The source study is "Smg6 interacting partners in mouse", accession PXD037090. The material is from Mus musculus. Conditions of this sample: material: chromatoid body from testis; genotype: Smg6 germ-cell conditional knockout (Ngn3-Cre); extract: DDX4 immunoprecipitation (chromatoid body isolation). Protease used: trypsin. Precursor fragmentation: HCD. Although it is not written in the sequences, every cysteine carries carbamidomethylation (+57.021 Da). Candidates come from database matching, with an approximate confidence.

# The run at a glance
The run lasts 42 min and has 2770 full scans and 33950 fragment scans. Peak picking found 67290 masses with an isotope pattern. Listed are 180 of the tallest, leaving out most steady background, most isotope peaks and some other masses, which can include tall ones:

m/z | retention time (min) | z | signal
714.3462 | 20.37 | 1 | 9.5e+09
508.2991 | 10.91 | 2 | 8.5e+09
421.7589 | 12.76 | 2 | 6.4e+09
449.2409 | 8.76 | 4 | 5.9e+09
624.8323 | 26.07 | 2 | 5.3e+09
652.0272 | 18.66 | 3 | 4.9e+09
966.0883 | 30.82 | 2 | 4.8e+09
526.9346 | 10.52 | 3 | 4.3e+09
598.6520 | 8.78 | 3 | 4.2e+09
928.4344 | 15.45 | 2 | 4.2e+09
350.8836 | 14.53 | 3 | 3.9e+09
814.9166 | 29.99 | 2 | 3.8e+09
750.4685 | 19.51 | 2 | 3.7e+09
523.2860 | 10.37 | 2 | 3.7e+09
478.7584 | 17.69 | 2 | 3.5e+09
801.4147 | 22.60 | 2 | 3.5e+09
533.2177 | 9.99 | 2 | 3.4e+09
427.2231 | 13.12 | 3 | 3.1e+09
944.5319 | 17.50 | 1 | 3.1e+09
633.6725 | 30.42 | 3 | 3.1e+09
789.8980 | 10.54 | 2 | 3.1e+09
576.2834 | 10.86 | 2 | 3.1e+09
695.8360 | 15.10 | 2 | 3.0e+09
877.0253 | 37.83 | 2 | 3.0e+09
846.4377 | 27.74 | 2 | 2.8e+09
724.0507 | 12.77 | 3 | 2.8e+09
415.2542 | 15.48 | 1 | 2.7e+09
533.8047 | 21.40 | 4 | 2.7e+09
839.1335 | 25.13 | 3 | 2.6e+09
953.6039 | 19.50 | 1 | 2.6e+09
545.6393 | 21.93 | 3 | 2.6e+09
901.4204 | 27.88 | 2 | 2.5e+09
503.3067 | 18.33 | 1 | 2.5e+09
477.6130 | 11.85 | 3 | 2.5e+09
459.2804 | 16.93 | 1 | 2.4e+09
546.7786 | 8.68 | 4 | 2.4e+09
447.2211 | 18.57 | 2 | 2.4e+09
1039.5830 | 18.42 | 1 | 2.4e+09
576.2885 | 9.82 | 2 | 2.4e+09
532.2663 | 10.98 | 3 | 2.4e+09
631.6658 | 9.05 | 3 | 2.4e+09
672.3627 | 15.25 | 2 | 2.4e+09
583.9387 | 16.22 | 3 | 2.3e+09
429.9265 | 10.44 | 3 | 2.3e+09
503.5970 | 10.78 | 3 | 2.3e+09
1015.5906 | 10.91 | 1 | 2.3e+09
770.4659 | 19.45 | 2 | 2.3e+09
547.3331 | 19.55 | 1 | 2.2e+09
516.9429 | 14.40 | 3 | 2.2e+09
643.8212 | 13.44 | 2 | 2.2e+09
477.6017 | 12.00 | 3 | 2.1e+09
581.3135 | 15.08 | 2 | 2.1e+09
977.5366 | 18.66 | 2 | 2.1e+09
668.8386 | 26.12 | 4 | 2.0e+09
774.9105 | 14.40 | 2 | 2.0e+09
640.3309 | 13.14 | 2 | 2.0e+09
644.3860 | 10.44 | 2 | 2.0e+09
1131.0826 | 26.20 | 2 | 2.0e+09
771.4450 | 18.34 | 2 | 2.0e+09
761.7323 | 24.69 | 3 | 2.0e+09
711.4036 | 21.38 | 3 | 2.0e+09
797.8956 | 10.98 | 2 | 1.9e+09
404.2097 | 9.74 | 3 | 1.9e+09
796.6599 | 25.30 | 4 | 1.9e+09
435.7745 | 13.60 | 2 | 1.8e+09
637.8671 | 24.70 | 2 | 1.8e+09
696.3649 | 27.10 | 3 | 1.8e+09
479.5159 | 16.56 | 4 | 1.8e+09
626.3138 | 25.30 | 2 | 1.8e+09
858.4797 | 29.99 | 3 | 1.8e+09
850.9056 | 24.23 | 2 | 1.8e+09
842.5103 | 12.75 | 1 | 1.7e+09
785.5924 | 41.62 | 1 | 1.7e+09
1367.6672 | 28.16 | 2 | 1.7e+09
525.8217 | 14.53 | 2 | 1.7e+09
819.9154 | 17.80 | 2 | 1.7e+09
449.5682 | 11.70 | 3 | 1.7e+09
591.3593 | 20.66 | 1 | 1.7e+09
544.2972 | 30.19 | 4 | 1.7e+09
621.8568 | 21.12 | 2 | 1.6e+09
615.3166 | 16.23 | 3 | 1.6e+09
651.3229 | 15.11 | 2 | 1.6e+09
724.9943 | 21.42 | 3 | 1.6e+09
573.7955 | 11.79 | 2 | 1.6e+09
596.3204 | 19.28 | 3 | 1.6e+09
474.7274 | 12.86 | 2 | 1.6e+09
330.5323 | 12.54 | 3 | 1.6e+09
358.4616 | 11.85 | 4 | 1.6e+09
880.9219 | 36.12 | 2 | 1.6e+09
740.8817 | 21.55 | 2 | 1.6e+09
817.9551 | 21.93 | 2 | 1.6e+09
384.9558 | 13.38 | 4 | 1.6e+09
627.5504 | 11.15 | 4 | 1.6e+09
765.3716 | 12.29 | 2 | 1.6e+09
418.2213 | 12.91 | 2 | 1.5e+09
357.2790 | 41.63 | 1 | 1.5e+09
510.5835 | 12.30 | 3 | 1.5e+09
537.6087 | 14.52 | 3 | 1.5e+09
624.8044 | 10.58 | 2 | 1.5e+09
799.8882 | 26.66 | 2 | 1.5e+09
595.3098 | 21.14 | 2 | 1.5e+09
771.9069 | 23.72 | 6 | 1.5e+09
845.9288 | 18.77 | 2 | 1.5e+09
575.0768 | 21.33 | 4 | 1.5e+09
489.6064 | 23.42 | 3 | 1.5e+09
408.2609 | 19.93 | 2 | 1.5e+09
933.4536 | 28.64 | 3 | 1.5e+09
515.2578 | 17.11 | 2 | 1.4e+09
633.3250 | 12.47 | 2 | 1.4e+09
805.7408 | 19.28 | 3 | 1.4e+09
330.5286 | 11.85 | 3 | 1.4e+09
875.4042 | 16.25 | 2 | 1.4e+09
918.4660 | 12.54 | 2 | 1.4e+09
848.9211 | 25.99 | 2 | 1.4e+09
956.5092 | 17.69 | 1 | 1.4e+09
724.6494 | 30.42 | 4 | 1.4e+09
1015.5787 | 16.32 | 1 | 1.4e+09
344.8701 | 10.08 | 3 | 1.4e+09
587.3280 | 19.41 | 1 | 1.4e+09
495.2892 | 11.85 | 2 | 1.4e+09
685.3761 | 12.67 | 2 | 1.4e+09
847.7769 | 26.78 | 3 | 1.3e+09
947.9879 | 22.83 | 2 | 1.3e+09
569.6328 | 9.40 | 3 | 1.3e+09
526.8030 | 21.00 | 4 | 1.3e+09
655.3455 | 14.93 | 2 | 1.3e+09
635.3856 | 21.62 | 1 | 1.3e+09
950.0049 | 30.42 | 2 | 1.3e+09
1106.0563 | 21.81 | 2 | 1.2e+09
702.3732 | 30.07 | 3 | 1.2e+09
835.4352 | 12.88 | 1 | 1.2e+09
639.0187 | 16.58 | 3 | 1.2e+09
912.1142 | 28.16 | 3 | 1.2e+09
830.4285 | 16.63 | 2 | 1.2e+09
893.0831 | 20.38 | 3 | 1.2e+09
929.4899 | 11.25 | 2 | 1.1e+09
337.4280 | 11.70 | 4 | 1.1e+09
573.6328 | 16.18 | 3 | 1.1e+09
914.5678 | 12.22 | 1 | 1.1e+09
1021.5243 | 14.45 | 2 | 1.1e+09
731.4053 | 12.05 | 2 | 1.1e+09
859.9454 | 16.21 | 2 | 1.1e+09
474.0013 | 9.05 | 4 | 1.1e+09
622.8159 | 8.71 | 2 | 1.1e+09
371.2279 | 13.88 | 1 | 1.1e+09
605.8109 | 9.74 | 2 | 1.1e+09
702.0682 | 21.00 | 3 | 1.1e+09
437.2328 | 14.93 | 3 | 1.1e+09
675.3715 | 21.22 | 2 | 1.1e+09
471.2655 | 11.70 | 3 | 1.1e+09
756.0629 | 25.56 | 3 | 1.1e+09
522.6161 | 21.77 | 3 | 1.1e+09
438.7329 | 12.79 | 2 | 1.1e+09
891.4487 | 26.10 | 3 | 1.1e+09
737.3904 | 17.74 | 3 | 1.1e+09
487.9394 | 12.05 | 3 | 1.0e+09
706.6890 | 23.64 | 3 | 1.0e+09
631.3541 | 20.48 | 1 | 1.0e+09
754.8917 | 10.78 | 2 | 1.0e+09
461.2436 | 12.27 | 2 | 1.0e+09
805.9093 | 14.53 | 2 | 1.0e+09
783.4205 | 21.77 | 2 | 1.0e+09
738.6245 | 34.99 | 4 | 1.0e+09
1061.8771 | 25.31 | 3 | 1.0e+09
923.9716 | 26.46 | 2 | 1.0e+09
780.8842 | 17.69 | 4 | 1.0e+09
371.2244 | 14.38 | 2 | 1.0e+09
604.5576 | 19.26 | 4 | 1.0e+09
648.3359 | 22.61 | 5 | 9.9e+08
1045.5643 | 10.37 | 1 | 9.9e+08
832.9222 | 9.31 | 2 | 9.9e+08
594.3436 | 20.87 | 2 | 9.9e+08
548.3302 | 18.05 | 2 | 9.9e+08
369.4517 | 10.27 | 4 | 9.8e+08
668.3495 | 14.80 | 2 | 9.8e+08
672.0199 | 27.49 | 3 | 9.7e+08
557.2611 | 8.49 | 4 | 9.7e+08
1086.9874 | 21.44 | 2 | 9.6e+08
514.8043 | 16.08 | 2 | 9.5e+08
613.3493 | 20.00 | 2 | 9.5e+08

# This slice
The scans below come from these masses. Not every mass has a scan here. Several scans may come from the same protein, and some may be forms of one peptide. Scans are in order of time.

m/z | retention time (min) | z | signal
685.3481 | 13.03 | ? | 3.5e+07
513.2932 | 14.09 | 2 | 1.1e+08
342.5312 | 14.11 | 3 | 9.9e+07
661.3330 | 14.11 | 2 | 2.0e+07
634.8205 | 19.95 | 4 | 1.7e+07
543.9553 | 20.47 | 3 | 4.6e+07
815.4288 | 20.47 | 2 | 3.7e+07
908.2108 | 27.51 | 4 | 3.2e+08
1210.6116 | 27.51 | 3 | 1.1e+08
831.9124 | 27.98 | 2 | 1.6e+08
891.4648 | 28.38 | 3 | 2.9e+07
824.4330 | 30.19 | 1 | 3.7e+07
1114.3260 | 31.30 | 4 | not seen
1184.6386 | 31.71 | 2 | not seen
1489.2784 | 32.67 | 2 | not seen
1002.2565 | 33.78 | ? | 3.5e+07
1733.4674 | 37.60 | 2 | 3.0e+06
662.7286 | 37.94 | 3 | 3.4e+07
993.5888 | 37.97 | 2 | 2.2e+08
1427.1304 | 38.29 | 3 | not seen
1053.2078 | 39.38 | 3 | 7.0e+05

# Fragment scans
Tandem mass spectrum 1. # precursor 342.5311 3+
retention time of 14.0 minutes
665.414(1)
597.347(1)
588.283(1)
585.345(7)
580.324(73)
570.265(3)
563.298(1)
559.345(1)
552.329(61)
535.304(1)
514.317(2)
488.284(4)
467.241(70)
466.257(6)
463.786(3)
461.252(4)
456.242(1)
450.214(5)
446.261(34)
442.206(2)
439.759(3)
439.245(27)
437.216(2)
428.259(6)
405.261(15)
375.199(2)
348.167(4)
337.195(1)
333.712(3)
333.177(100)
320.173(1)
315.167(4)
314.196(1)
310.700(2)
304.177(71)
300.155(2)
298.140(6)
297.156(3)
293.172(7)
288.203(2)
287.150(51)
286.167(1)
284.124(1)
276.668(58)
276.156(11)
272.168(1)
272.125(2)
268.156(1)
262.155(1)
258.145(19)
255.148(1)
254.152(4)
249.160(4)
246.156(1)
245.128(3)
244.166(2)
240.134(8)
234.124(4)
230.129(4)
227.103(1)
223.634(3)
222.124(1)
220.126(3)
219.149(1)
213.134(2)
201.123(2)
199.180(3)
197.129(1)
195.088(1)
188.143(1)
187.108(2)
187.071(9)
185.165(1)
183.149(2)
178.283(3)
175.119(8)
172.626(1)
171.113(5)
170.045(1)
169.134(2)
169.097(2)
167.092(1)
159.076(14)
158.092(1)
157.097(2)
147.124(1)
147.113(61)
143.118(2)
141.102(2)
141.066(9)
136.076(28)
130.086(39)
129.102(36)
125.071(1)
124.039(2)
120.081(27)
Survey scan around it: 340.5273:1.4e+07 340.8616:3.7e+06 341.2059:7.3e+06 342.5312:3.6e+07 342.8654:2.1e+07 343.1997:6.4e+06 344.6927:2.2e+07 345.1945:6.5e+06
Marked peaks: 333.177 y3; 580.324 b4; 304.177 b2; 467.241 b3; 147.113 y1; 552.329 a4; 287.150 b2-NH3; 130.086 y1-NH3; 129.102 y1-H2O; 446.261 y4; 136.076 immonium Y; 120.081 immonium F; 439.245 a3; 258.145 y2-H2O; 159.076 int GE-CO; 276.156 y2; 187.071 int GE; 171.113 int IG; 450.214 b3-NH3; 315.167 y3-H2O; 234.124 b3^2+; 439.759 y7^2+; 223.634 y4^2+; 300.155 int IGE; 143.118 int IG-CO; 286.167 b2-H2O; 563.298 b4-NH3; 167.092 y3^2+; 559.345 y5; 320.173 int RY
Proposed peptides:
* FRYLIGEK [secure]
Source protein: L-lactate dehydrogenase C chain (Ldhc, P00342)

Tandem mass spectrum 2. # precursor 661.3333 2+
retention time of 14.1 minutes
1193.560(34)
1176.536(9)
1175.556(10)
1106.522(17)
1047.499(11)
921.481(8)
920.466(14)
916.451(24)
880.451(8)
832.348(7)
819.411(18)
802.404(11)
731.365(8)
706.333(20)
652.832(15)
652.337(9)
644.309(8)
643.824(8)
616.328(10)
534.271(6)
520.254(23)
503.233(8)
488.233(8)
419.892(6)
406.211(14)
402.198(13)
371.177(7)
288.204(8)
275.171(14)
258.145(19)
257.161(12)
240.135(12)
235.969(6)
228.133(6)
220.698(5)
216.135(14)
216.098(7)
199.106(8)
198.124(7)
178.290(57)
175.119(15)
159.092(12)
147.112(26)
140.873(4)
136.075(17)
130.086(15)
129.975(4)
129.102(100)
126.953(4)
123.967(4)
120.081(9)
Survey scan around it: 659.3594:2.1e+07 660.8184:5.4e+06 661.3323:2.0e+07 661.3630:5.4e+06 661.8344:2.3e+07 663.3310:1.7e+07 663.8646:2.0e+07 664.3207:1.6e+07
Marked peaks: 129.102 y1-H2O; 1193.560 y10; 147.112 y1; 916.451 b8; 520.254 y4; 706.333 y5; 258.145 y2-NH3; 819.411 y6; 1106.522 y9; 130.086 y1-NH3; 275.171 y2; 406.211 y3; 216.135 b2; 920.466 y7; 402.198 b4; 159.092 immonium W; 257.161 y2-H2O; 802.404 b7; 1047.499 b9; 616.328 b6; 1175.556 b10; 1176.536 y10-NH3; 503.233 y4-NH3; 199.106 b2-NH3; 198.124 b2-H2O
Proposed peptides:
* KSADTLWNMQK [secure]
Source protein: L-lactate dehydrogenase C chain (Ldhc, P00342)

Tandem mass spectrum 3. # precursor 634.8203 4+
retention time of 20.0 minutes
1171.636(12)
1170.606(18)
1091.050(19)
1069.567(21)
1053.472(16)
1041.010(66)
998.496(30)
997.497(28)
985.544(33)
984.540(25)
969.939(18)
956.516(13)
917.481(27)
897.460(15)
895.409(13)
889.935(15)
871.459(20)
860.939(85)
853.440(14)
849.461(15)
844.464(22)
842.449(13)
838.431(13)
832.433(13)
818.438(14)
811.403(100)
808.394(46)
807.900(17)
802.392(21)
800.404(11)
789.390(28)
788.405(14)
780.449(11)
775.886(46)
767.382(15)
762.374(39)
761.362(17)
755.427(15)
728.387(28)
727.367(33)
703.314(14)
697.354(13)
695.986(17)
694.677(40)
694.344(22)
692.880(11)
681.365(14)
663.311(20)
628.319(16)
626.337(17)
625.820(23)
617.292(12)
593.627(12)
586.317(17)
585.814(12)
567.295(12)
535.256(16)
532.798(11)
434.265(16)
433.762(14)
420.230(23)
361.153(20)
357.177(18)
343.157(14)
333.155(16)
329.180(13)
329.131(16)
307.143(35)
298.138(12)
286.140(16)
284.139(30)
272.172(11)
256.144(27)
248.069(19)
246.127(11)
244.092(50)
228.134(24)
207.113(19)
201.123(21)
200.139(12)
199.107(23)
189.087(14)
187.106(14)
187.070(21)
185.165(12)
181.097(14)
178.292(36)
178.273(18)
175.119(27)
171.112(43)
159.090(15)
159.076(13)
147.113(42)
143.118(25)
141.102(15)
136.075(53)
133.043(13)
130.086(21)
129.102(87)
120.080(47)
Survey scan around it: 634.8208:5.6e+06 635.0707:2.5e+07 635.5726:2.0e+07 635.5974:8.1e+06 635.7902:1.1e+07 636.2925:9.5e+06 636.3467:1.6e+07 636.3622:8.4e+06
Marked peaks: 811.403 y14^2+; 129.102 y1-H2O; 860.939 y15^2+; 1041.010 y18^2+; 244.092 int GGE; 808.394 y22^3+; 775.886 y13^2+; 171.112 b2; 147.113 y1; 694.677 y18^3+ isotope; 762.374 y6; 307.143 y2; 727.367 y19^3+; 997.497 y17^2+; 789.390 y21^3+; 917.481 y16^2+; 143.118 a2; 228.134 b3; 420.230 y3; 694.344 y18^3+; 130.086 y1-NH3; 802.392 y14-H2O^2+; 361.153 int SCL; 663.311 y5; 357.177 b4; 286.140 int GEV; 628.319 b13-NH3^2+; 535.256 y4; 703.314 b7; 329.180 a4; 133.043 immonium C(cam); 200.139 a3
Proposed peptides:
* LGGEVSCLVAGTKCDKVVQDLCK [secure]
Source protein: Electron transfer flavoprotein subunit alpha, mitochondrial (Etfa, Q99LC5)

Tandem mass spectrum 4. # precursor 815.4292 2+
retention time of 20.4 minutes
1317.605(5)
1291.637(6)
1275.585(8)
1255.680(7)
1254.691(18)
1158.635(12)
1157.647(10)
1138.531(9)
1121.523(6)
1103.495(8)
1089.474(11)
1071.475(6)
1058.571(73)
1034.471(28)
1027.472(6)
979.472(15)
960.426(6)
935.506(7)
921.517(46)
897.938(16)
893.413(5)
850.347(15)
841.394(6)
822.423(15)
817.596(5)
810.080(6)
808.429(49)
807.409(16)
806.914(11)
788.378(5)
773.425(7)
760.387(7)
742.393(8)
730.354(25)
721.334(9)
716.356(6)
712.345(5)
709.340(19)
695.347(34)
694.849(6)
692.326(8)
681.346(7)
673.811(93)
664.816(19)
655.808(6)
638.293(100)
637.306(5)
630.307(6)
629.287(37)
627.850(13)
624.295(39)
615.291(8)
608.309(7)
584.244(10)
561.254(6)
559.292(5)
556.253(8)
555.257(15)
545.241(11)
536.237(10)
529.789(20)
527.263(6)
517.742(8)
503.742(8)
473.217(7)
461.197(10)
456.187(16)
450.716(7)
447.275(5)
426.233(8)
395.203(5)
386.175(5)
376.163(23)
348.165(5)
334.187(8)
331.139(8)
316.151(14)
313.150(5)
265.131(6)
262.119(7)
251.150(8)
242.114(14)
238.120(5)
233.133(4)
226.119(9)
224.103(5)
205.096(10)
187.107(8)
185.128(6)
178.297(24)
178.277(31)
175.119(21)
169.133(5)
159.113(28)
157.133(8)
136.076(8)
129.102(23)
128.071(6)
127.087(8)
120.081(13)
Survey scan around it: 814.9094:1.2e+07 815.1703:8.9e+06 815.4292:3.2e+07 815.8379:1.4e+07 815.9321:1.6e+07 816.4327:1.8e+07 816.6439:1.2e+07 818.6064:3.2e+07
Marked peaks: 1058.571 y9; 808.429 y7; 921.517 y8; 695.347 y6; 376.163 b4; 175.119 y1; 529.789 y9^2+; 709.340 b7; 1254.691 y11; 807.409 p-NH3^2+ isotope; 456.187 b5-NH3; 555.257 b6-NH3; 822.423 b8; 120.081 immonium F; 627.850 y11^2+; 806.914 p-NH3^2+; 1157.647 y10; 205.096 b2; 334.187 int PVH; 136.076 immonium Y; 473.217 b5; 935.506 b9; 608.309 y5; 262.119 b3; 681.346 a7; 348.165 a4; 395.203 y3
Proposed peptides:
* FGGNPVHLISNVYGR [secure]
Source protein: TAR DNA-binding protein 43 (Tardbp, Q8BLD4)

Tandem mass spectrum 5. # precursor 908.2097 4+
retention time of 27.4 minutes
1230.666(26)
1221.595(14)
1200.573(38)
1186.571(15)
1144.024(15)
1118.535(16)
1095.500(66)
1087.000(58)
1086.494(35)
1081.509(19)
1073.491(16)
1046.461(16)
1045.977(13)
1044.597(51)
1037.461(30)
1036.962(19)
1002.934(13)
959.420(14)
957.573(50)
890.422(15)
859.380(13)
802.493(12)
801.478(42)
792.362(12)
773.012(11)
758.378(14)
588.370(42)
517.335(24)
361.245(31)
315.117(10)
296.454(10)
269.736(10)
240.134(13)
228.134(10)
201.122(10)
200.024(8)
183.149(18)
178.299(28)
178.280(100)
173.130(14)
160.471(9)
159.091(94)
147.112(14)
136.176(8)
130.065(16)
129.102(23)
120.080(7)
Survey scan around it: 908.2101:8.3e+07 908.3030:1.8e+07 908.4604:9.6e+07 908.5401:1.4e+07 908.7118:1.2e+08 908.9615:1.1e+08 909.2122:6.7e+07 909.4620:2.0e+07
Marked peaks: 159.091 immonium W; 1095.500 b21^2+; 1087.000 b21-NH3^2+; 1044.597 y11; 957.573 y10; 801.478 y8; 588.370 y6; 1200.573 b23^2+; 1086.494 b21-H2O^2+; 361.245 y3; 1037.461 b20-NH3^2+; 1230.666 y12; 517.335 y5; 129.102 y1-H2O; 1036.962 b20-H2O^2+; 1144.024 b22^2+; 173.130 int VT-CO; 147.112 y1; 1045.977 b20^2+; 201.122 int VT; 228.134 int VAG
Proposed peptides:
* LGVNPTSCHGWVLGEHGDSSVPIWSGVNVAGVTLK [probable]
Source protein: L-lactate dehydrogenase C chain (Ldhc, P00342)

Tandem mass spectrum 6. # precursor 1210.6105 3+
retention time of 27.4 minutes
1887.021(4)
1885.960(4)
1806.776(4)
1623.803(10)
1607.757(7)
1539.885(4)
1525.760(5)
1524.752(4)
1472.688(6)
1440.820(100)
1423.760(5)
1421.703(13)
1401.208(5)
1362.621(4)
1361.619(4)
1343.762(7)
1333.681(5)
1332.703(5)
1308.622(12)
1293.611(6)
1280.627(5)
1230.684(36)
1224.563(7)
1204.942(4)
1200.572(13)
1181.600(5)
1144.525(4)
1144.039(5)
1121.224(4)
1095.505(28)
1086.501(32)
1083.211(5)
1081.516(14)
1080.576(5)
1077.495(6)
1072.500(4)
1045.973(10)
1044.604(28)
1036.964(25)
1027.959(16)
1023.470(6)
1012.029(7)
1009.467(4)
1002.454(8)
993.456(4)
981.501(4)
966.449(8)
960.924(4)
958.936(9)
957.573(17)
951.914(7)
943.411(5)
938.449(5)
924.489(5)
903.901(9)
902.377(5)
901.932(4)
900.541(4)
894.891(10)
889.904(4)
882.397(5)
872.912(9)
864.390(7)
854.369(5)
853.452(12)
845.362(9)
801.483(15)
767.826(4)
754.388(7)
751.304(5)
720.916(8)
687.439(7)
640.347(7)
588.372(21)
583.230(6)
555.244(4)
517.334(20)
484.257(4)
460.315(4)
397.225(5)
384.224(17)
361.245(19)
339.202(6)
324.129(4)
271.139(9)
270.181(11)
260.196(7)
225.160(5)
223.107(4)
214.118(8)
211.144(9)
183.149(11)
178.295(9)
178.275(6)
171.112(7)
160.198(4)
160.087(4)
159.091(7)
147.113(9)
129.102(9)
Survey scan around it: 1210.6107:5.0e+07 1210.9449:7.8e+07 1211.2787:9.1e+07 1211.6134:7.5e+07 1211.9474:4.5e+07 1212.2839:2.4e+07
Same neutral mass as scan 5, at another charge and at about the same time. Shared peaks include scan 5's y1, y3, y5, y6, y8, y10, y11 and y12.
Marked peaks: 1440.820 y14; 1230.684 y12; 1086.501 b21-H2O^2+; 1044.604 y11; 1095.505 b21^2+; 1036.964 b20-H2O^2+; 588.372 y6; 517.334 y5; 361.245 y3; 384.224 b4; 957.573 y10; 801.483 y8; 1200.572 b23^2+; 1421.703 b13; 1308.622 b12; 183.149 int PI-CO; 270.181 b3; 1623.803 y31^2+; 1045.973 b20^2+; 958.936 b18^2+; 211.144 int PI; 147.113 y1; 129.102 y1-H2O; 872.912 b16^2+; 271.139 int GVN; 720.916 y14^2+; 214.118 int VN; 1002.454 b19^2+; 966.449 b9; 159.091 immonium W; 260.196 y2; 171.112 b2; 687.439 y7; 1607.757 b15; 640.347 int PIWSGV; 1012.029 y20^2+; 864.390 b16-NH3^2+; 1343.762 y13; 583.230 int PTSCH; 1293.611 b24^2+; 1023.470 b10; 1144.039 b22^2+; 938.449 a9; 397.225 int PIW; 1332.703 y26^2+; 1280.627 a12; 1401.208 y27^2+; 900.541 y9; 1524.752 y29^2+; 1204.942 p-NH3^3+; 1539.885 y15; 324.129 int GEH; 993.456 b19-H2O^2+; 460.315 y4; 484.257 int PIWS
Proposed peptides:
* LGVNPTSCHGWVLGEHGDSSVPIWSGVNVAGVTLK [secure]
Source protein: L-lactate dehydrogenase C chain (Ldhc, P00342)

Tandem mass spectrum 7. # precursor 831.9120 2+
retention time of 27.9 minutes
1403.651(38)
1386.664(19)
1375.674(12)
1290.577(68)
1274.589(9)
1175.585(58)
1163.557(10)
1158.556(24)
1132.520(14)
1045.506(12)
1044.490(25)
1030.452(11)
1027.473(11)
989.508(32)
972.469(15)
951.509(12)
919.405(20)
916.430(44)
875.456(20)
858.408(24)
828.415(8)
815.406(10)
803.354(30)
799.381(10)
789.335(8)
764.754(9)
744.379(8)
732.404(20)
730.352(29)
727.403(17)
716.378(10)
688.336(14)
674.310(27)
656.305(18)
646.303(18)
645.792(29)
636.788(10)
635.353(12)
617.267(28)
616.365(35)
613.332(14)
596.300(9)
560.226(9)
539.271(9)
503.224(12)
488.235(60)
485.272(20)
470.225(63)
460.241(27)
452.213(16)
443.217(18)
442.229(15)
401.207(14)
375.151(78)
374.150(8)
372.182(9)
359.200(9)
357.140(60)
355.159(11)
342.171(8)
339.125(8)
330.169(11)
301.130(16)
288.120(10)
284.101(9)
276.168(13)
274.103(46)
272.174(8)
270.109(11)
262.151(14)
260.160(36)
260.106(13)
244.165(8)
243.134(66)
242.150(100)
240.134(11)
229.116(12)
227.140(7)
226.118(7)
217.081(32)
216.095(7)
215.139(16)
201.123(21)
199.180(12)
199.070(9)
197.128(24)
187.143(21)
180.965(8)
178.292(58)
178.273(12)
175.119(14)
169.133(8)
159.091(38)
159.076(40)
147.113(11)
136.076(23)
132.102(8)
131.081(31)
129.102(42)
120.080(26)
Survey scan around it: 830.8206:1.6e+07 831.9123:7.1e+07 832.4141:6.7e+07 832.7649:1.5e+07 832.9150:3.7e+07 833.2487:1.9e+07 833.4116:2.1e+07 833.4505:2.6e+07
Marked peaks: 242.150 y2-H2O; 375.151 b4; 1290.577 b11; 243.134 y2-NH3; 470.225 b5-H2O; 357.140 b4-H2O; 488.235 b5; 1175.585 y9; 274.103 b3; 159.076 b2; 1403.651 b12; 159.091 immonium W; 260.160 y2; 616.365 y5; 217.081 int DT; 989.508 y8; 131.081 a2; 645.792 b11^2+; 674.310 b6; 460.241 a5; 197.128 int TL-H2O; 1158.556 y9-NH3; 187.143 int TL-CO; 201.123 int DL-CO; 485.272 int QKDL; 919.405 b8; 875.456 y7; 656.305 b6-H2O; 727.403 y6-NH3; 215.139 int TL; 301.130 int WN; 260.106 int MQ; 229.116 int DL; 503.224 int MQKD; 1375.674 a12; 270.109 int ADT-H2O; 636.788 b11-H2O^2+; 288.120 int ADT; 560.226 int WNMQ; 199.070 int DT-H2O; 374.150 int NMQ; 132.102 y1
Proposed peptides:
* SADTLWNMQKDLQL [secure]
Source protein: L-lactate dehydrogenase C chain (Ldhc, P00342)

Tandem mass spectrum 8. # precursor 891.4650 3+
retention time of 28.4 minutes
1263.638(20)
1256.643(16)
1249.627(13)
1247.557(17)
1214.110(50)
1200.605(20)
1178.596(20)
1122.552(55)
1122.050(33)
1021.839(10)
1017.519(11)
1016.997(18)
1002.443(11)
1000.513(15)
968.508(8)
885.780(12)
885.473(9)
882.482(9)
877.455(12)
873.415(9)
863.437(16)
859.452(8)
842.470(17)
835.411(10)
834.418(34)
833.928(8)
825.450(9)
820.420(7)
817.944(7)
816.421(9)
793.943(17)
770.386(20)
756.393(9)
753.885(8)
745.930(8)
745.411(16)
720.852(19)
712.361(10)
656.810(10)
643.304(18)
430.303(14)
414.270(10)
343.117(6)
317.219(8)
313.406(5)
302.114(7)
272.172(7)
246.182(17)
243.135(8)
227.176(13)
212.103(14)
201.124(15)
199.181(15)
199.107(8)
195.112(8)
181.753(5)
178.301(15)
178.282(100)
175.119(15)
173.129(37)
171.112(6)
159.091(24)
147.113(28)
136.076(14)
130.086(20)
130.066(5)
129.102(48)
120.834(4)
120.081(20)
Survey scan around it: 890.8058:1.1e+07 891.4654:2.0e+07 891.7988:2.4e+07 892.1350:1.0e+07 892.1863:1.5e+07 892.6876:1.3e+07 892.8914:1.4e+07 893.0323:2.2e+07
Marked peaks: 1122.552 b19^2+ isotope; 1214.110 b21^2+; 129.102 y1-H2O; 1122.050 b19^2+; 147.113 y1; 1263.638 b22^2+; 130.086 y1-NH3; 1178.596 b20^2+; 643.304 b5; 246.182 y2; 1247.557 b11; 1000.513 b17^2+; 430.303 y4; 1249.627 y22-H2O^2+; 885.780 p-NH3^3+; 1002.443 b8; 885.473 p-H2O^3+; 317.219 y3
Proposed peptides:
* RLEEDTEETSGLLEQLRQDLAVK [probable]
Source protein: Golgin subfamily A member 3 (Golga3, P55937)

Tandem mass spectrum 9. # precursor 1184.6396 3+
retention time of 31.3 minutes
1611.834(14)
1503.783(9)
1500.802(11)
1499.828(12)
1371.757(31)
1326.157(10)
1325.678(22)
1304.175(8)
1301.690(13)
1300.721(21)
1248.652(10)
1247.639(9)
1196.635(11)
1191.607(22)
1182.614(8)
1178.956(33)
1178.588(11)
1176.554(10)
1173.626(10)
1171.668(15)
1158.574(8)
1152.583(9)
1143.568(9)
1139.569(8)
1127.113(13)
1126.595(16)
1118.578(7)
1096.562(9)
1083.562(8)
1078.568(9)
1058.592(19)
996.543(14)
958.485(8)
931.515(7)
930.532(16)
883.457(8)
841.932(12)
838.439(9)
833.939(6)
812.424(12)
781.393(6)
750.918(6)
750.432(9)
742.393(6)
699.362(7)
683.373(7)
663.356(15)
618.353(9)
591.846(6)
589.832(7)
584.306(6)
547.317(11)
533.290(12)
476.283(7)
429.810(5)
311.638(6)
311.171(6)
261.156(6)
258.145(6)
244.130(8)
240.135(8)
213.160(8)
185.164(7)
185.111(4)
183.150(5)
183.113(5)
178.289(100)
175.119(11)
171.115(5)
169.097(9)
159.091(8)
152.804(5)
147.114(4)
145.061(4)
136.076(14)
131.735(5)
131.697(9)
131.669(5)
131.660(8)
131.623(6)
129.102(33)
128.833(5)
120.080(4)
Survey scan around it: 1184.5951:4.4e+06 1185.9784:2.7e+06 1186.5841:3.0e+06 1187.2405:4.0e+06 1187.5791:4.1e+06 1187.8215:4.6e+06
Marked peaks: 1178.956 p-NH3^3+; 1371.757 y13; 1300.721 y12; 1058.592 y10; 930.532 y9; 1126.595 b21^2+; 1171.668 y11; 663.356 b12^2+; 1611.834 b15; 996.543 b9; 812.424 b7; 533.290 b10-H2O^2+; 1499.828 y14; 841.932 b16^2+; 547.317 y5; 175.119 y1; 1247.639 b23^2+; 750.432 y14^2+; 618.353 y6; 1078.568 y20^2+; 883.457 b8; 1083.562 b10; 1182.614 b22-NH3^2+; 476.283 y4; 683.373 b6; 589.832 b11-H2O^2+; 584.306 b5; 742.393 b14^2+
Proposed peptides:
* RLEGQVEALSLEASQALQEKAELQAQLAALSTR [secure]
Source protein: Golgin subfamily A member 3 (Golga3, P55937)

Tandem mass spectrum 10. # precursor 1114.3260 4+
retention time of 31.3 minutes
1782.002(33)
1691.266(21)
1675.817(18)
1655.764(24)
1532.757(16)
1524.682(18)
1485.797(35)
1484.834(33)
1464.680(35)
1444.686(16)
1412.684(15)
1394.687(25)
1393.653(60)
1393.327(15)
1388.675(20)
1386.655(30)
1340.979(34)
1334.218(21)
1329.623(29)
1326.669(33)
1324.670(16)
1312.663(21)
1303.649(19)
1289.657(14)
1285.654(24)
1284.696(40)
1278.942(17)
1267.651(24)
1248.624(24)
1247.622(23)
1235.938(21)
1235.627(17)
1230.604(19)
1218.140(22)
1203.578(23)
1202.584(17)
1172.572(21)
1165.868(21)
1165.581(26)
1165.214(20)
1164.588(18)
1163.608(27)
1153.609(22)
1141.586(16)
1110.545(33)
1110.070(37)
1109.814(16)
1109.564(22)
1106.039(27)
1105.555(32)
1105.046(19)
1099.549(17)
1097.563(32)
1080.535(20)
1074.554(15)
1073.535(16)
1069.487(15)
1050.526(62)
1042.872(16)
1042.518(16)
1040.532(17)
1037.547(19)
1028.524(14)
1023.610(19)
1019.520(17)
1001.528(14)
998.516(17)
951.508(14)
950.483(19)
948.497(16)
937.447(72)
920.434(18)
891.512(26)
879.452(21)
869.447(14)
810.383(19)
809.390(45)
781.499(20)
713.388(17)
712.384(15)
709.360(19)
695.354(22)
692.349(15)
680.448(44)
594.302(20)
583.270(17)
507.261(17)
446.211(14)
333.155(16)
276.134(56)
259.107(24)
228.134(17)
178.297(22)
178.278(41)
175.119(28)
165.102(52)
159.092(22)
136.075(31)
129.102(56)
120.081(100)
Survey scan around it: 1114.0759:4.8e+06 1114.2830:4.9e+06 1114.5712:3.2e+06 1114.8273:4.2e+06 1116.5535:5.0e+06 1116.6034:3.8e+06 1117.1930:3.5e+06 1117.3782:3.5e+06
Marked peaks: 120.081 immonium F; 937.447 y8; 1050.526 y9; 809.390 y7; 1326.669 y11; 136.075 immonium Y; 175.119 y1; 1163.608 y10; 1153.609 b22^2+; 695.354 y6; 594.302 y5; 1303.649 y23-NH3^2+; 1675.817 y14; 920.434 y8-NH3; 507.261 y4; 713.388 b7; 583.270 b6-NH3; 1040.532 b20^2+; 1042.518 b29^3+; 1141.586 b11; 333.155 int FAN; 1324.670 b25^2+; 1073.535 y18^2+; 692.349 b13^2+
Proposed peptides:
* ALENTAIKADNIEVFAQGHGIIQVDKAYDYLIQNTSFANR via the M+3 peak [probable]
Source protein: Tripeptidyl-peptidase 2 (Tpp2, Q64514)

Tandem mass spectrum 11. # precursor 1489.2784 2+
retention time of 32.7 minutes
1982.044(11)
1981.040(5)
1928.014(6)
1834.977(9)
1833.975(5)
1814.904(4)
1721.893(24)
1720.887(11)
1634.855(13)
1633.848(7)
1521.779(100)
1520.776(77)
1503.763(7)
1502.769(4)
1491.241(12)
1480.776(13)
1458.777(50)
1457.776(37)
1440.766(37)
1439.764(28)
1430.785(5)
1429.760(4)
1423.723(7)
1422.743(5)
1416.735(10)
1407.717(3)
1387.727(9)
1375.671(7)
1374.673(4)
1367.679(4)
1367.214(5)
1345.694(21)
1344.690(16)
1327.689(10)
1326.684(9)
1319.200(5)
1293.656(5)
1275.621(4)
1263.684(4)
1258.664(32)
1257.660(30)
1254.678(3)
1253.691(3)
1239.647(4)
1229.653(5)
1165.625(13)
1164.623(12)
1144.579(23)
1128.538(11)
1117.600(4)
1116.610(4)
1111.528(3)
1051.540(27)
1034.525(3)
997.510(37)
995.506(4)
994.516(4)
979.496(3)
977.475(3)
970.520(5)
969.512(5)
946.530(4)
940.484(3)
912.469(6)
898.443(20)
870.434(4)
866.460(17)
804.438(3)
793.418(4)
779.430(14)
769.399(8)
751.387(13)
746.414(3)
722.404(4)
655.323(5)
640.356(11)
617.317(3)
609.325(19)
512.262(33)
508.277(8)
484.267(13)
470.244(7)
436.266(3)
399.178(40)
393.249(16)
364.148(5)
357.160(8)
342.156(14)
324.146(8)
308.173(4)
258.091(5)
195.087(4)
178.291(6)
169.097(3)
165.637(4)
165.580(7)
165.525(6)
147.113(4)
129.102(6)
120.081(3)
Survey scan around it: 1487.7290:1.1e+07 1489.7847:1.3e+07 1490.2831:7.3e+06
Marked peaks: 1521.779 y14 isotope; 1520.776 y14; 1458.777 b13 isotope; 399.178 b4; 1440.766 b13-H2O isotope; 1457.776 b13; 997.510 b9; 512.262 b5; 1258.664 b11 isotope; 1257.660 b11; 1439.764 b13-H2O; 1051.540 y10; 1144.579 b10; 1345.694 b12 isotope; 898.443 b8; 609.325 y5; 866.460 y8; 1344.690 b12; 393.249 y3; 779.430 y7; 342.156 b3; 484.267 a5; 1634.855 y15 isotope; 1480.776 p-NH3^2+; 751.387 b7-H2O; 1165.625 y11 isotope; 1164.623 y11; 1982.044 y18 isotope; 1720.887 y16; 640.356 b6; 1327.689 b12-H2O isotope; 1834.977 y17 isotope; 1326.684 b12-H2O; 508.277 y4; 769.399 b7; 324.146 b3-H2O; 357.160 int PCV; 1503.763 y14-NH3; 1633.848 y15; 470.244 int IPCV; 1423.723 y13; 129.102 y1-H2O; 970.520 a9 isotope; 969.512 a9; 1981.040 y18; 364.148 int TDF; 258.091 int PC; 655.323 int PCVLGQ; 1833.975 y17; 1239.647 b11-H2O; 1263.684 y12; 147.113 y1; 994.516 y9; 308.173 int HGI; 1502.769 y14-H2O; 195.087 int HG; 722.404 y6; 979.496 b9-H2O; 1407.717 b26-NH3^2+; 436.266 int HGIK; 120.081 immonium F; 1034.525 y10-NH3
Proposed peptides:
* GFHGIKEEVFLSIPCVLGQSGITDFVK [secure]
Source protein: L-lactate dehydrogenase C chain (Ldhc, P00342)

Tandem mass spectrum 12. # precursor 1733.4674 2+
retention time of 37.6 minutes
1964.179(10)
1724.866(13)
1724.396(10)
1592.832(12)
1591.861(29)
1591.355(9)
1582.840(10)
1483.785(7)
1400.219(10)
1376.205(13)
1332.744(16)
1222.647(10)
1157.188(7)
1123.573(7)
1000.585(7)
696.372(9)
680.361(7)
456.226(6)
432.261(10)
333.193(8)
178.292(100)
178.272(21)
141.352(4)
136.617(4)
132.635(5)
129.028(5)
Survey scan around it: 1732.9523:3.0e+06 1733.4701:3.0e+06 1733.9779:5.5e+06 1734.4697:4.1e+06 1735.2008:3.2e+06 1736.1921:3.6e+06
Marked peaks: 1591.861 y28^2+ isotope; 1332.744 y11; 1592.832 b15; 432.261 y3; 1222.647 b23^2+; 1582.840 y28-NH3^2+; 1591.355 y28^2+; 333.193 y2
Proposed peptides:
* AIVPGIVQNSPDCKIIIVTNPVDILTYVVWK via the M+1 peak [uncertain]
Source protein: L-lactate dehydrogenase C chain (Ldhc, P00342), if the peptide is right

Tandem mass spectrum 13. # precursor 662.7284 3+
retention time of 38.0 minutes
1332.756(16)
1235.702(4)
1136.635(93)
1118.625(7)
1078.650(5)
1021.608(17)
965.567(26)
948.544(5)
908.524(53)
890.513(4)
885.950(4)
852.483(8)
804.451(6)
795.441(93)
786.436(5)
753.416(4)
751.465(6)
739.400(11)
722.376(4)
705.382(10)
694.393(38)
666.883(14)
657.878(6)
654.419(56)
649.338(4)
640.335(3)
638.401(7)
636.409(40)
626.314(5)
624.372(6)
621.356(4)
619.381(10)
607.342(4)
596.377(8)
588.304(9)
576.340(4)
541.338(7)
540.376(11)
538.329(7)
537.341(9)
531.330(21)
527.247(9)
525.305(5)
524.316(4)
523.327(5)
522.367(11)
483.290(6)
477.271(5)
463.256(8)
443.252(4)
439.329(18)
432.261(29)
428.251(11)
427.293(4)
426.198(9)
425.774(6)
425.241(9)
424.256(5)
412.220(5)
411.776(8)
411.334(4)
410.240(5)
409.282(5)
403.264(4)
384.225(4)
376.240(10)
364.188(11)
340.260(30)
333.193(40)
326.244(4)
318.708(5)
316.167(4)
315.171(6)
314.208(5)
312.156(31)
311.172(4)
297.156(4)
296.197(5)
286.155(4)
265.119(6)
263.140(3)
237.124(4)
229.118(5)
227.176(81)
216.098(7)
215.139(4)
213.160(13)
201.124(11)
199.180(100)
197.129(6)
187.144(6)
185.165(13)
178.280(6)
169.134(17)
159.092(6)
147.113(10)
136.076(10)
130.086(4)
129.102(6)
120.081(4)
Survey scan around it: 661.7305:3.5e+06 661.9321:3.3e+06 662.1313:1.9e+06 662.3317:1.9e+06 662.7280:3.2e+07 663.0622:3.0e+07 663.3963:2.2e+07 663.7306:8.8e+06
Marked peaks: 199.180 a2; 795.441 y6; 1136.635 y9; 227.176 b2; 654.419 b6; 908.524 y7; 333.193 y2; 636.409 b6-H2O; 694.393 y5; 312.156 int PVD; 340.260 b3; 432.261 y3; 965.567 b9; 531.330 y4; 439.329 b4; 1021.608 y8; 169.134 int PV-CO; 1332.756 y11; 666.883 y11^2+; 185.165 int IV-CO; 213.160 int IV; 201.124 int VT; 522.367 b5-H2O; 364.188 int TYV; 428.251 int IVTN; 540.376 b5; 147.113 y1; 136.076 immonium Y; 425.241 int PVDI; 426.198 int NPVD; 463.256 int TYVV; 216.098 int TN; 1118.625 y9-H2O; 187.144 int LT-CO; 751.465 b7; 197.129 int PV; 657.878 y11-H2O^2+; 265.119 int TY; 129.102 y1-H2O; 159.092 immonium W; 948.544 b9-NH3; 314.208 int IVT; 296.197 int IVT-H2O; 477.271 int LTYV; 1078.650 b10; 412.220 int VTNP; 229.118 int DI; 215.139 int LT; 890.513 y7-H2O; 1235.702 y10; 443.252 int DILT; 130.086 y1-NH3; 427.293 int IIVT; 411.334 a4; 311.172 int NPV; 237.124 int TY-CO; 286.155 int VW; 316.167 y2-NH3; 326.244 int IIV; 263.140 int YV
Proposed peptides:
* IIIVTNPVDILTYVVWK [secure]
Source protein: L-lactate dehydrogenase C chain (Ldhc, P00342)

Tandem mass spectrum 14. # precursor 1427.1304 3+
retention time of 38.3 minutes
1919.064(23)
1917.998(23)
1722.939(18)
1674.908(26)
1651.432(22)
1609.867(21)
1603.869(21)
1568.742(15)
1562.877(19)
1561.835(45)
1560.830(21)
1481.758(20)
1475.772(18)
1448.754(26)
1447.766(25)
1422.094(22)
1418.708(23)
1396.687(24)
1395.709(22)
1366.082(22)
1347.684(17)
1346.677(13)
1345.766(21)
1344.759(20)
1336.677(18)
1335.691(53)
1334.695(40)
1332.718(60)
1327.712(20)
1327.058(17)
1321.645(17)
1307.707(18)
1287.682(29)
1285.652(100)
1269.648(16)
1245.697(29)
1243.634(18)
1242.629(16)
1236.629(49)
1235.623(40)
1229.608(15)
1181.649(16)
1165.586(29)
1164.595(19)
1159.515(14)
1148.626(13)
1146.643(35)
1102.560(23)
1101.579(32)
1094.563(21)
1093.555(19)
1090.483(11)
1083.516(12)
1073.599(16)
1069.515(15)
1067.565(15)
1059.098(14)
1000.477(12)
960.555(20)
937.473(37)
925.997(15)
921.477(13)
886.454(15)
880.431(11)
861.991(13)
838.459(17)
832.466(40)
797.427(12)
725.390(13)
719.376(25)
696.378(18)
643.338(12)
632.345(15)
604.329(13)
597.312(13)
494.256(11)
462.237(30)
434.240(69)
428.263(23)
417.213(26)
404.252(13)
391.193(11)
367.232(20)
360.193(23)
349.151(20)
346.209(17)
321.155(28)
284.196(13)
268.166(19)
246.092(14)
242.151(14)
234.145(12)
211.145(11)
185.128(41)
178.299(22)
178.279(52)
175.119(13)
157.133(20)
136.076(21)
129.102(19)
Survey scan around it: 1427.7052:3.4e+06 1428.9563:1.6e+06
Marked peaks: 185.128 b2; 832.466 y8; 1146.643 y10; 1245.697 y11; 719.376 y7; 428.263 y4; 360.193 y7^2+; 1345.766 y12 isotope; 136.076 immonium Y; 157.133 a2; 960.555 y9; 1344.759 y12; 1073.599 y19^2+; 632.345 y6; 284.196 b3; 175.119 y1
Proposed peptides:
* AIVPGIVQNSPDCKIIIVTNPVDILTYVVWKISGFPVGR via the M+1 peak [uncertain]
* AIVPGIVQN(deam)SPDCKIIIVTNPVDILTYVVWKISGFPVGR [outside chance]
* AIVPGIVQNSPDCKIIIVTN(deam)PVDILTYVVWKISGFPVGR [outside chance]
* AIVPGIVQ(deam)NSPDCKIIIVTNPVDILTYVVWKISGFPVGR [outside chance]
Source protein: L-lactate dehydrogenase C chain (Ldhc, P00342)

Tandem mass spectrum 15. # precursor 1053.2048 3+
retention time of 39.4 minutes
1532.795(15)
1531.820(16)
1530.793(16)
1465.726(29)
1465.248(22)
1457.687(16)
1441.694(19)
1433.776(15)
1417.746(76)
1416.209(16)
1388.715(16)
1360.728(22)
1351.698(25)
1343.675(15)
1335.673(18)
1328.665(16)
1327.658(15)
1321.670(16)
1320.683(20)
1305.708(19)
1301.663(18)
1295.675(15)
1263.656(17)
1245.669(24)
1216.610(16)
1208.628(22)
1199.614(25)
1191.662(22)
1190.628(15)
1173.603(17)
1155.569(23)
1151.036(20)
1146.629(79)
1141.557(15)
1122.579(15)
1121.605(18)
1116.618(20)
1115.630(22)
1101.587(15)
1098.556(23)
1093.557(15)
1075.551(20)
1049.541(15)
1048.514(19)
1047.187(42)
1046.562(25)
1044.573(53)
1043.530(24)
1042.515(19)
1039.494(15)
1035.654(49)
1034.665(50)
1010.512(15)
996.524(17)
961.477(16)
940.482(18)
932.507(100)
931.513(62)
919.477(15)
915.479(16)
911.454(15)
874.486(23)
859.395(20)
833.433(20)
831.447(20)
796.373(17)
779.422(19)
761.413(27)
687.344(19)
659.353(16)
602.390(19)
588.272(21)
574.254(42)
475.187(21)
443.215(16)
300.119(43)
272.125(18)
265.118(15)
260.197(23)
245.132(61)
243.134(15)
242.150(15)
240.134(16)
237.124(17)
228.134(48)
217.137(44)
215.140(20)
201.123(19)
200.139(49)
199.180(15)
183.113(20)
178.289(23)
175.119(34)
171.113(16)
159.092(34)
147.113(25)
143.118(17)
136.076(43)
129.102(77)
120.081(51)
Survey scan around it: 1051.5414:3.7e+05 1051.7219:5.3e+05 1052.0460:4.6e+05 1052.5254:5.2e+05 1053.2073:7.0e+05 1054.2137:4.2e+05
Marked peaks: 931.513 y9; 200.139 a2; 228.134 b2; 136.076 immonium Y; 1047.187 p-H2O^3+; 159.092 immonium W; 175.119 y1; 1465.726 y27^2+; 761.413 y7; 1351.698 y25^2+; 874.486 y8; 1115.630 y11; 1042.515 y19^2+; 1048.514 b19-H2O^2+; 961.477 b9; 1416.209 y26^2+; 919.477 y17^2+; 1010.512 y28^3+; 242.150 int AIG
Proposed peptides:
* QVVEGGYEVLN(deam)MKGYTSWAIGLSVTDLAR [outside chance]
* QVVEGGYEVLNMKGYTSWAIGLSVTDLAR via the M+1 peak [outside chance]
Source protein: L-lactate dehydrogenase C chain (Ldhc, P00342), if the peptide is right

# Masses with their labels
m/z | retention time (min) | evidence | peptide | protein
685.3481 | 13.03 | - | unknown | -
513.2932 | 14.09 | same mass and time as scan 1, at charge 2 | FRYLIGEK | Ldhc
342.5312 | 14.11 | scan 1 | FRYLIGEK | Ldhc
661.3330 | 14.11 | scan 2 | KSADTLWNMQK | Ldhc
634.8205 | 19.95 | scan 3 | LGGEVSCLVAGTKCDKVVQDLCK | Etfa
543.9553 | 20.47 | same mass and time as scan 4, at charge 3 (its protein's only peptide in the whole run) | FGGNPVHLISNVYGR | Tardbp (rests on one peptide)
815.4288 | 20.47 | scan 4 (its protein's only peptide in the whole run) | FGGNPVHLISNVYGR | Tardbp (rests on one peptide)
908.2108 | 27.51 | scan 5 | LGVNPTSCHGWVLGEHGDSSVPIWSGVNVAGVTLK | Ldhc
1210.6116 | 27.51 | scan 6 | LGVNPTSCHGWVLGEHGDSSVPIWSGVNVAGVTLK | Ldhc
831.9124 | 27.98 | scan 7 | SADTLWNMQKDLQL | Ldhc
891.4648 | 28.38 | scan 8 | RLEEDTEETSGLLEQLRQDLAVK | Golga3
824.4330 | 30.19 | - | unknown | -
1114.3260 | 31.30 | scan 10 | ALENTAIKADNIEVFAQGHGIIQVDKAYDYLIQNTSFANR via the M+3 peak | Tpp2
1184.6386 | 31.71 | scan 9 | RLEGQVEALSLEASQALQEKAELQAQLAALSTR | Golga3
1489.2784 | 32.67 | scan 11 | GFHGIKEEVFLSIPCVLGQSGITDFVK | Ldhc
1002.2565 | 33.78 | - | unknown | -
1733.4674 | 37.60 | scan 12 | AIVPGIVQNSPDCKIIIVTNPVDILTYVVWK via the M+1 peak (uncertain) | Ldhc, if the peptide is right
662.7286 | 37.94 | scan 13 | IIIVTNPVDILTYVVWK | Ldhc
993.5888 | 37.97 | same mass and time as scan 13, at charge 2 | IIIVTNPVDILTYVVWK | Ldhc
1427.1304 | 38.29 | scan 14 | AIVPGIVQNSPDCKIIIVTNPVDILTYVVWKISGFPVGR via the M+1 peak (uncertain) | Ldhc
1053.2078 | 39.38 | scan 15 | QVVEGGYEVLN(deam)MKGYTSWAIGLSVTDLAR (only a guess) | Ldhc, if the peptide is right

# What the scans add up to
- Scans 1, 2, 5, 6, 7, 11, 13 and 14: 7 peptides of L-lactate dehydrogenase C chain (Ldhc, P00342). These scans cover residues 119-157, 170-212, 279-305 and 318-332 of its 332 residues. Scans 12 and 15 may belong here too.
- Scans 8 and 9: 2 peptides of Golgin subfamily A member 3 (Golga3, P55937). These scans cover residues 412-444 and 794-816 of its 1487 residues.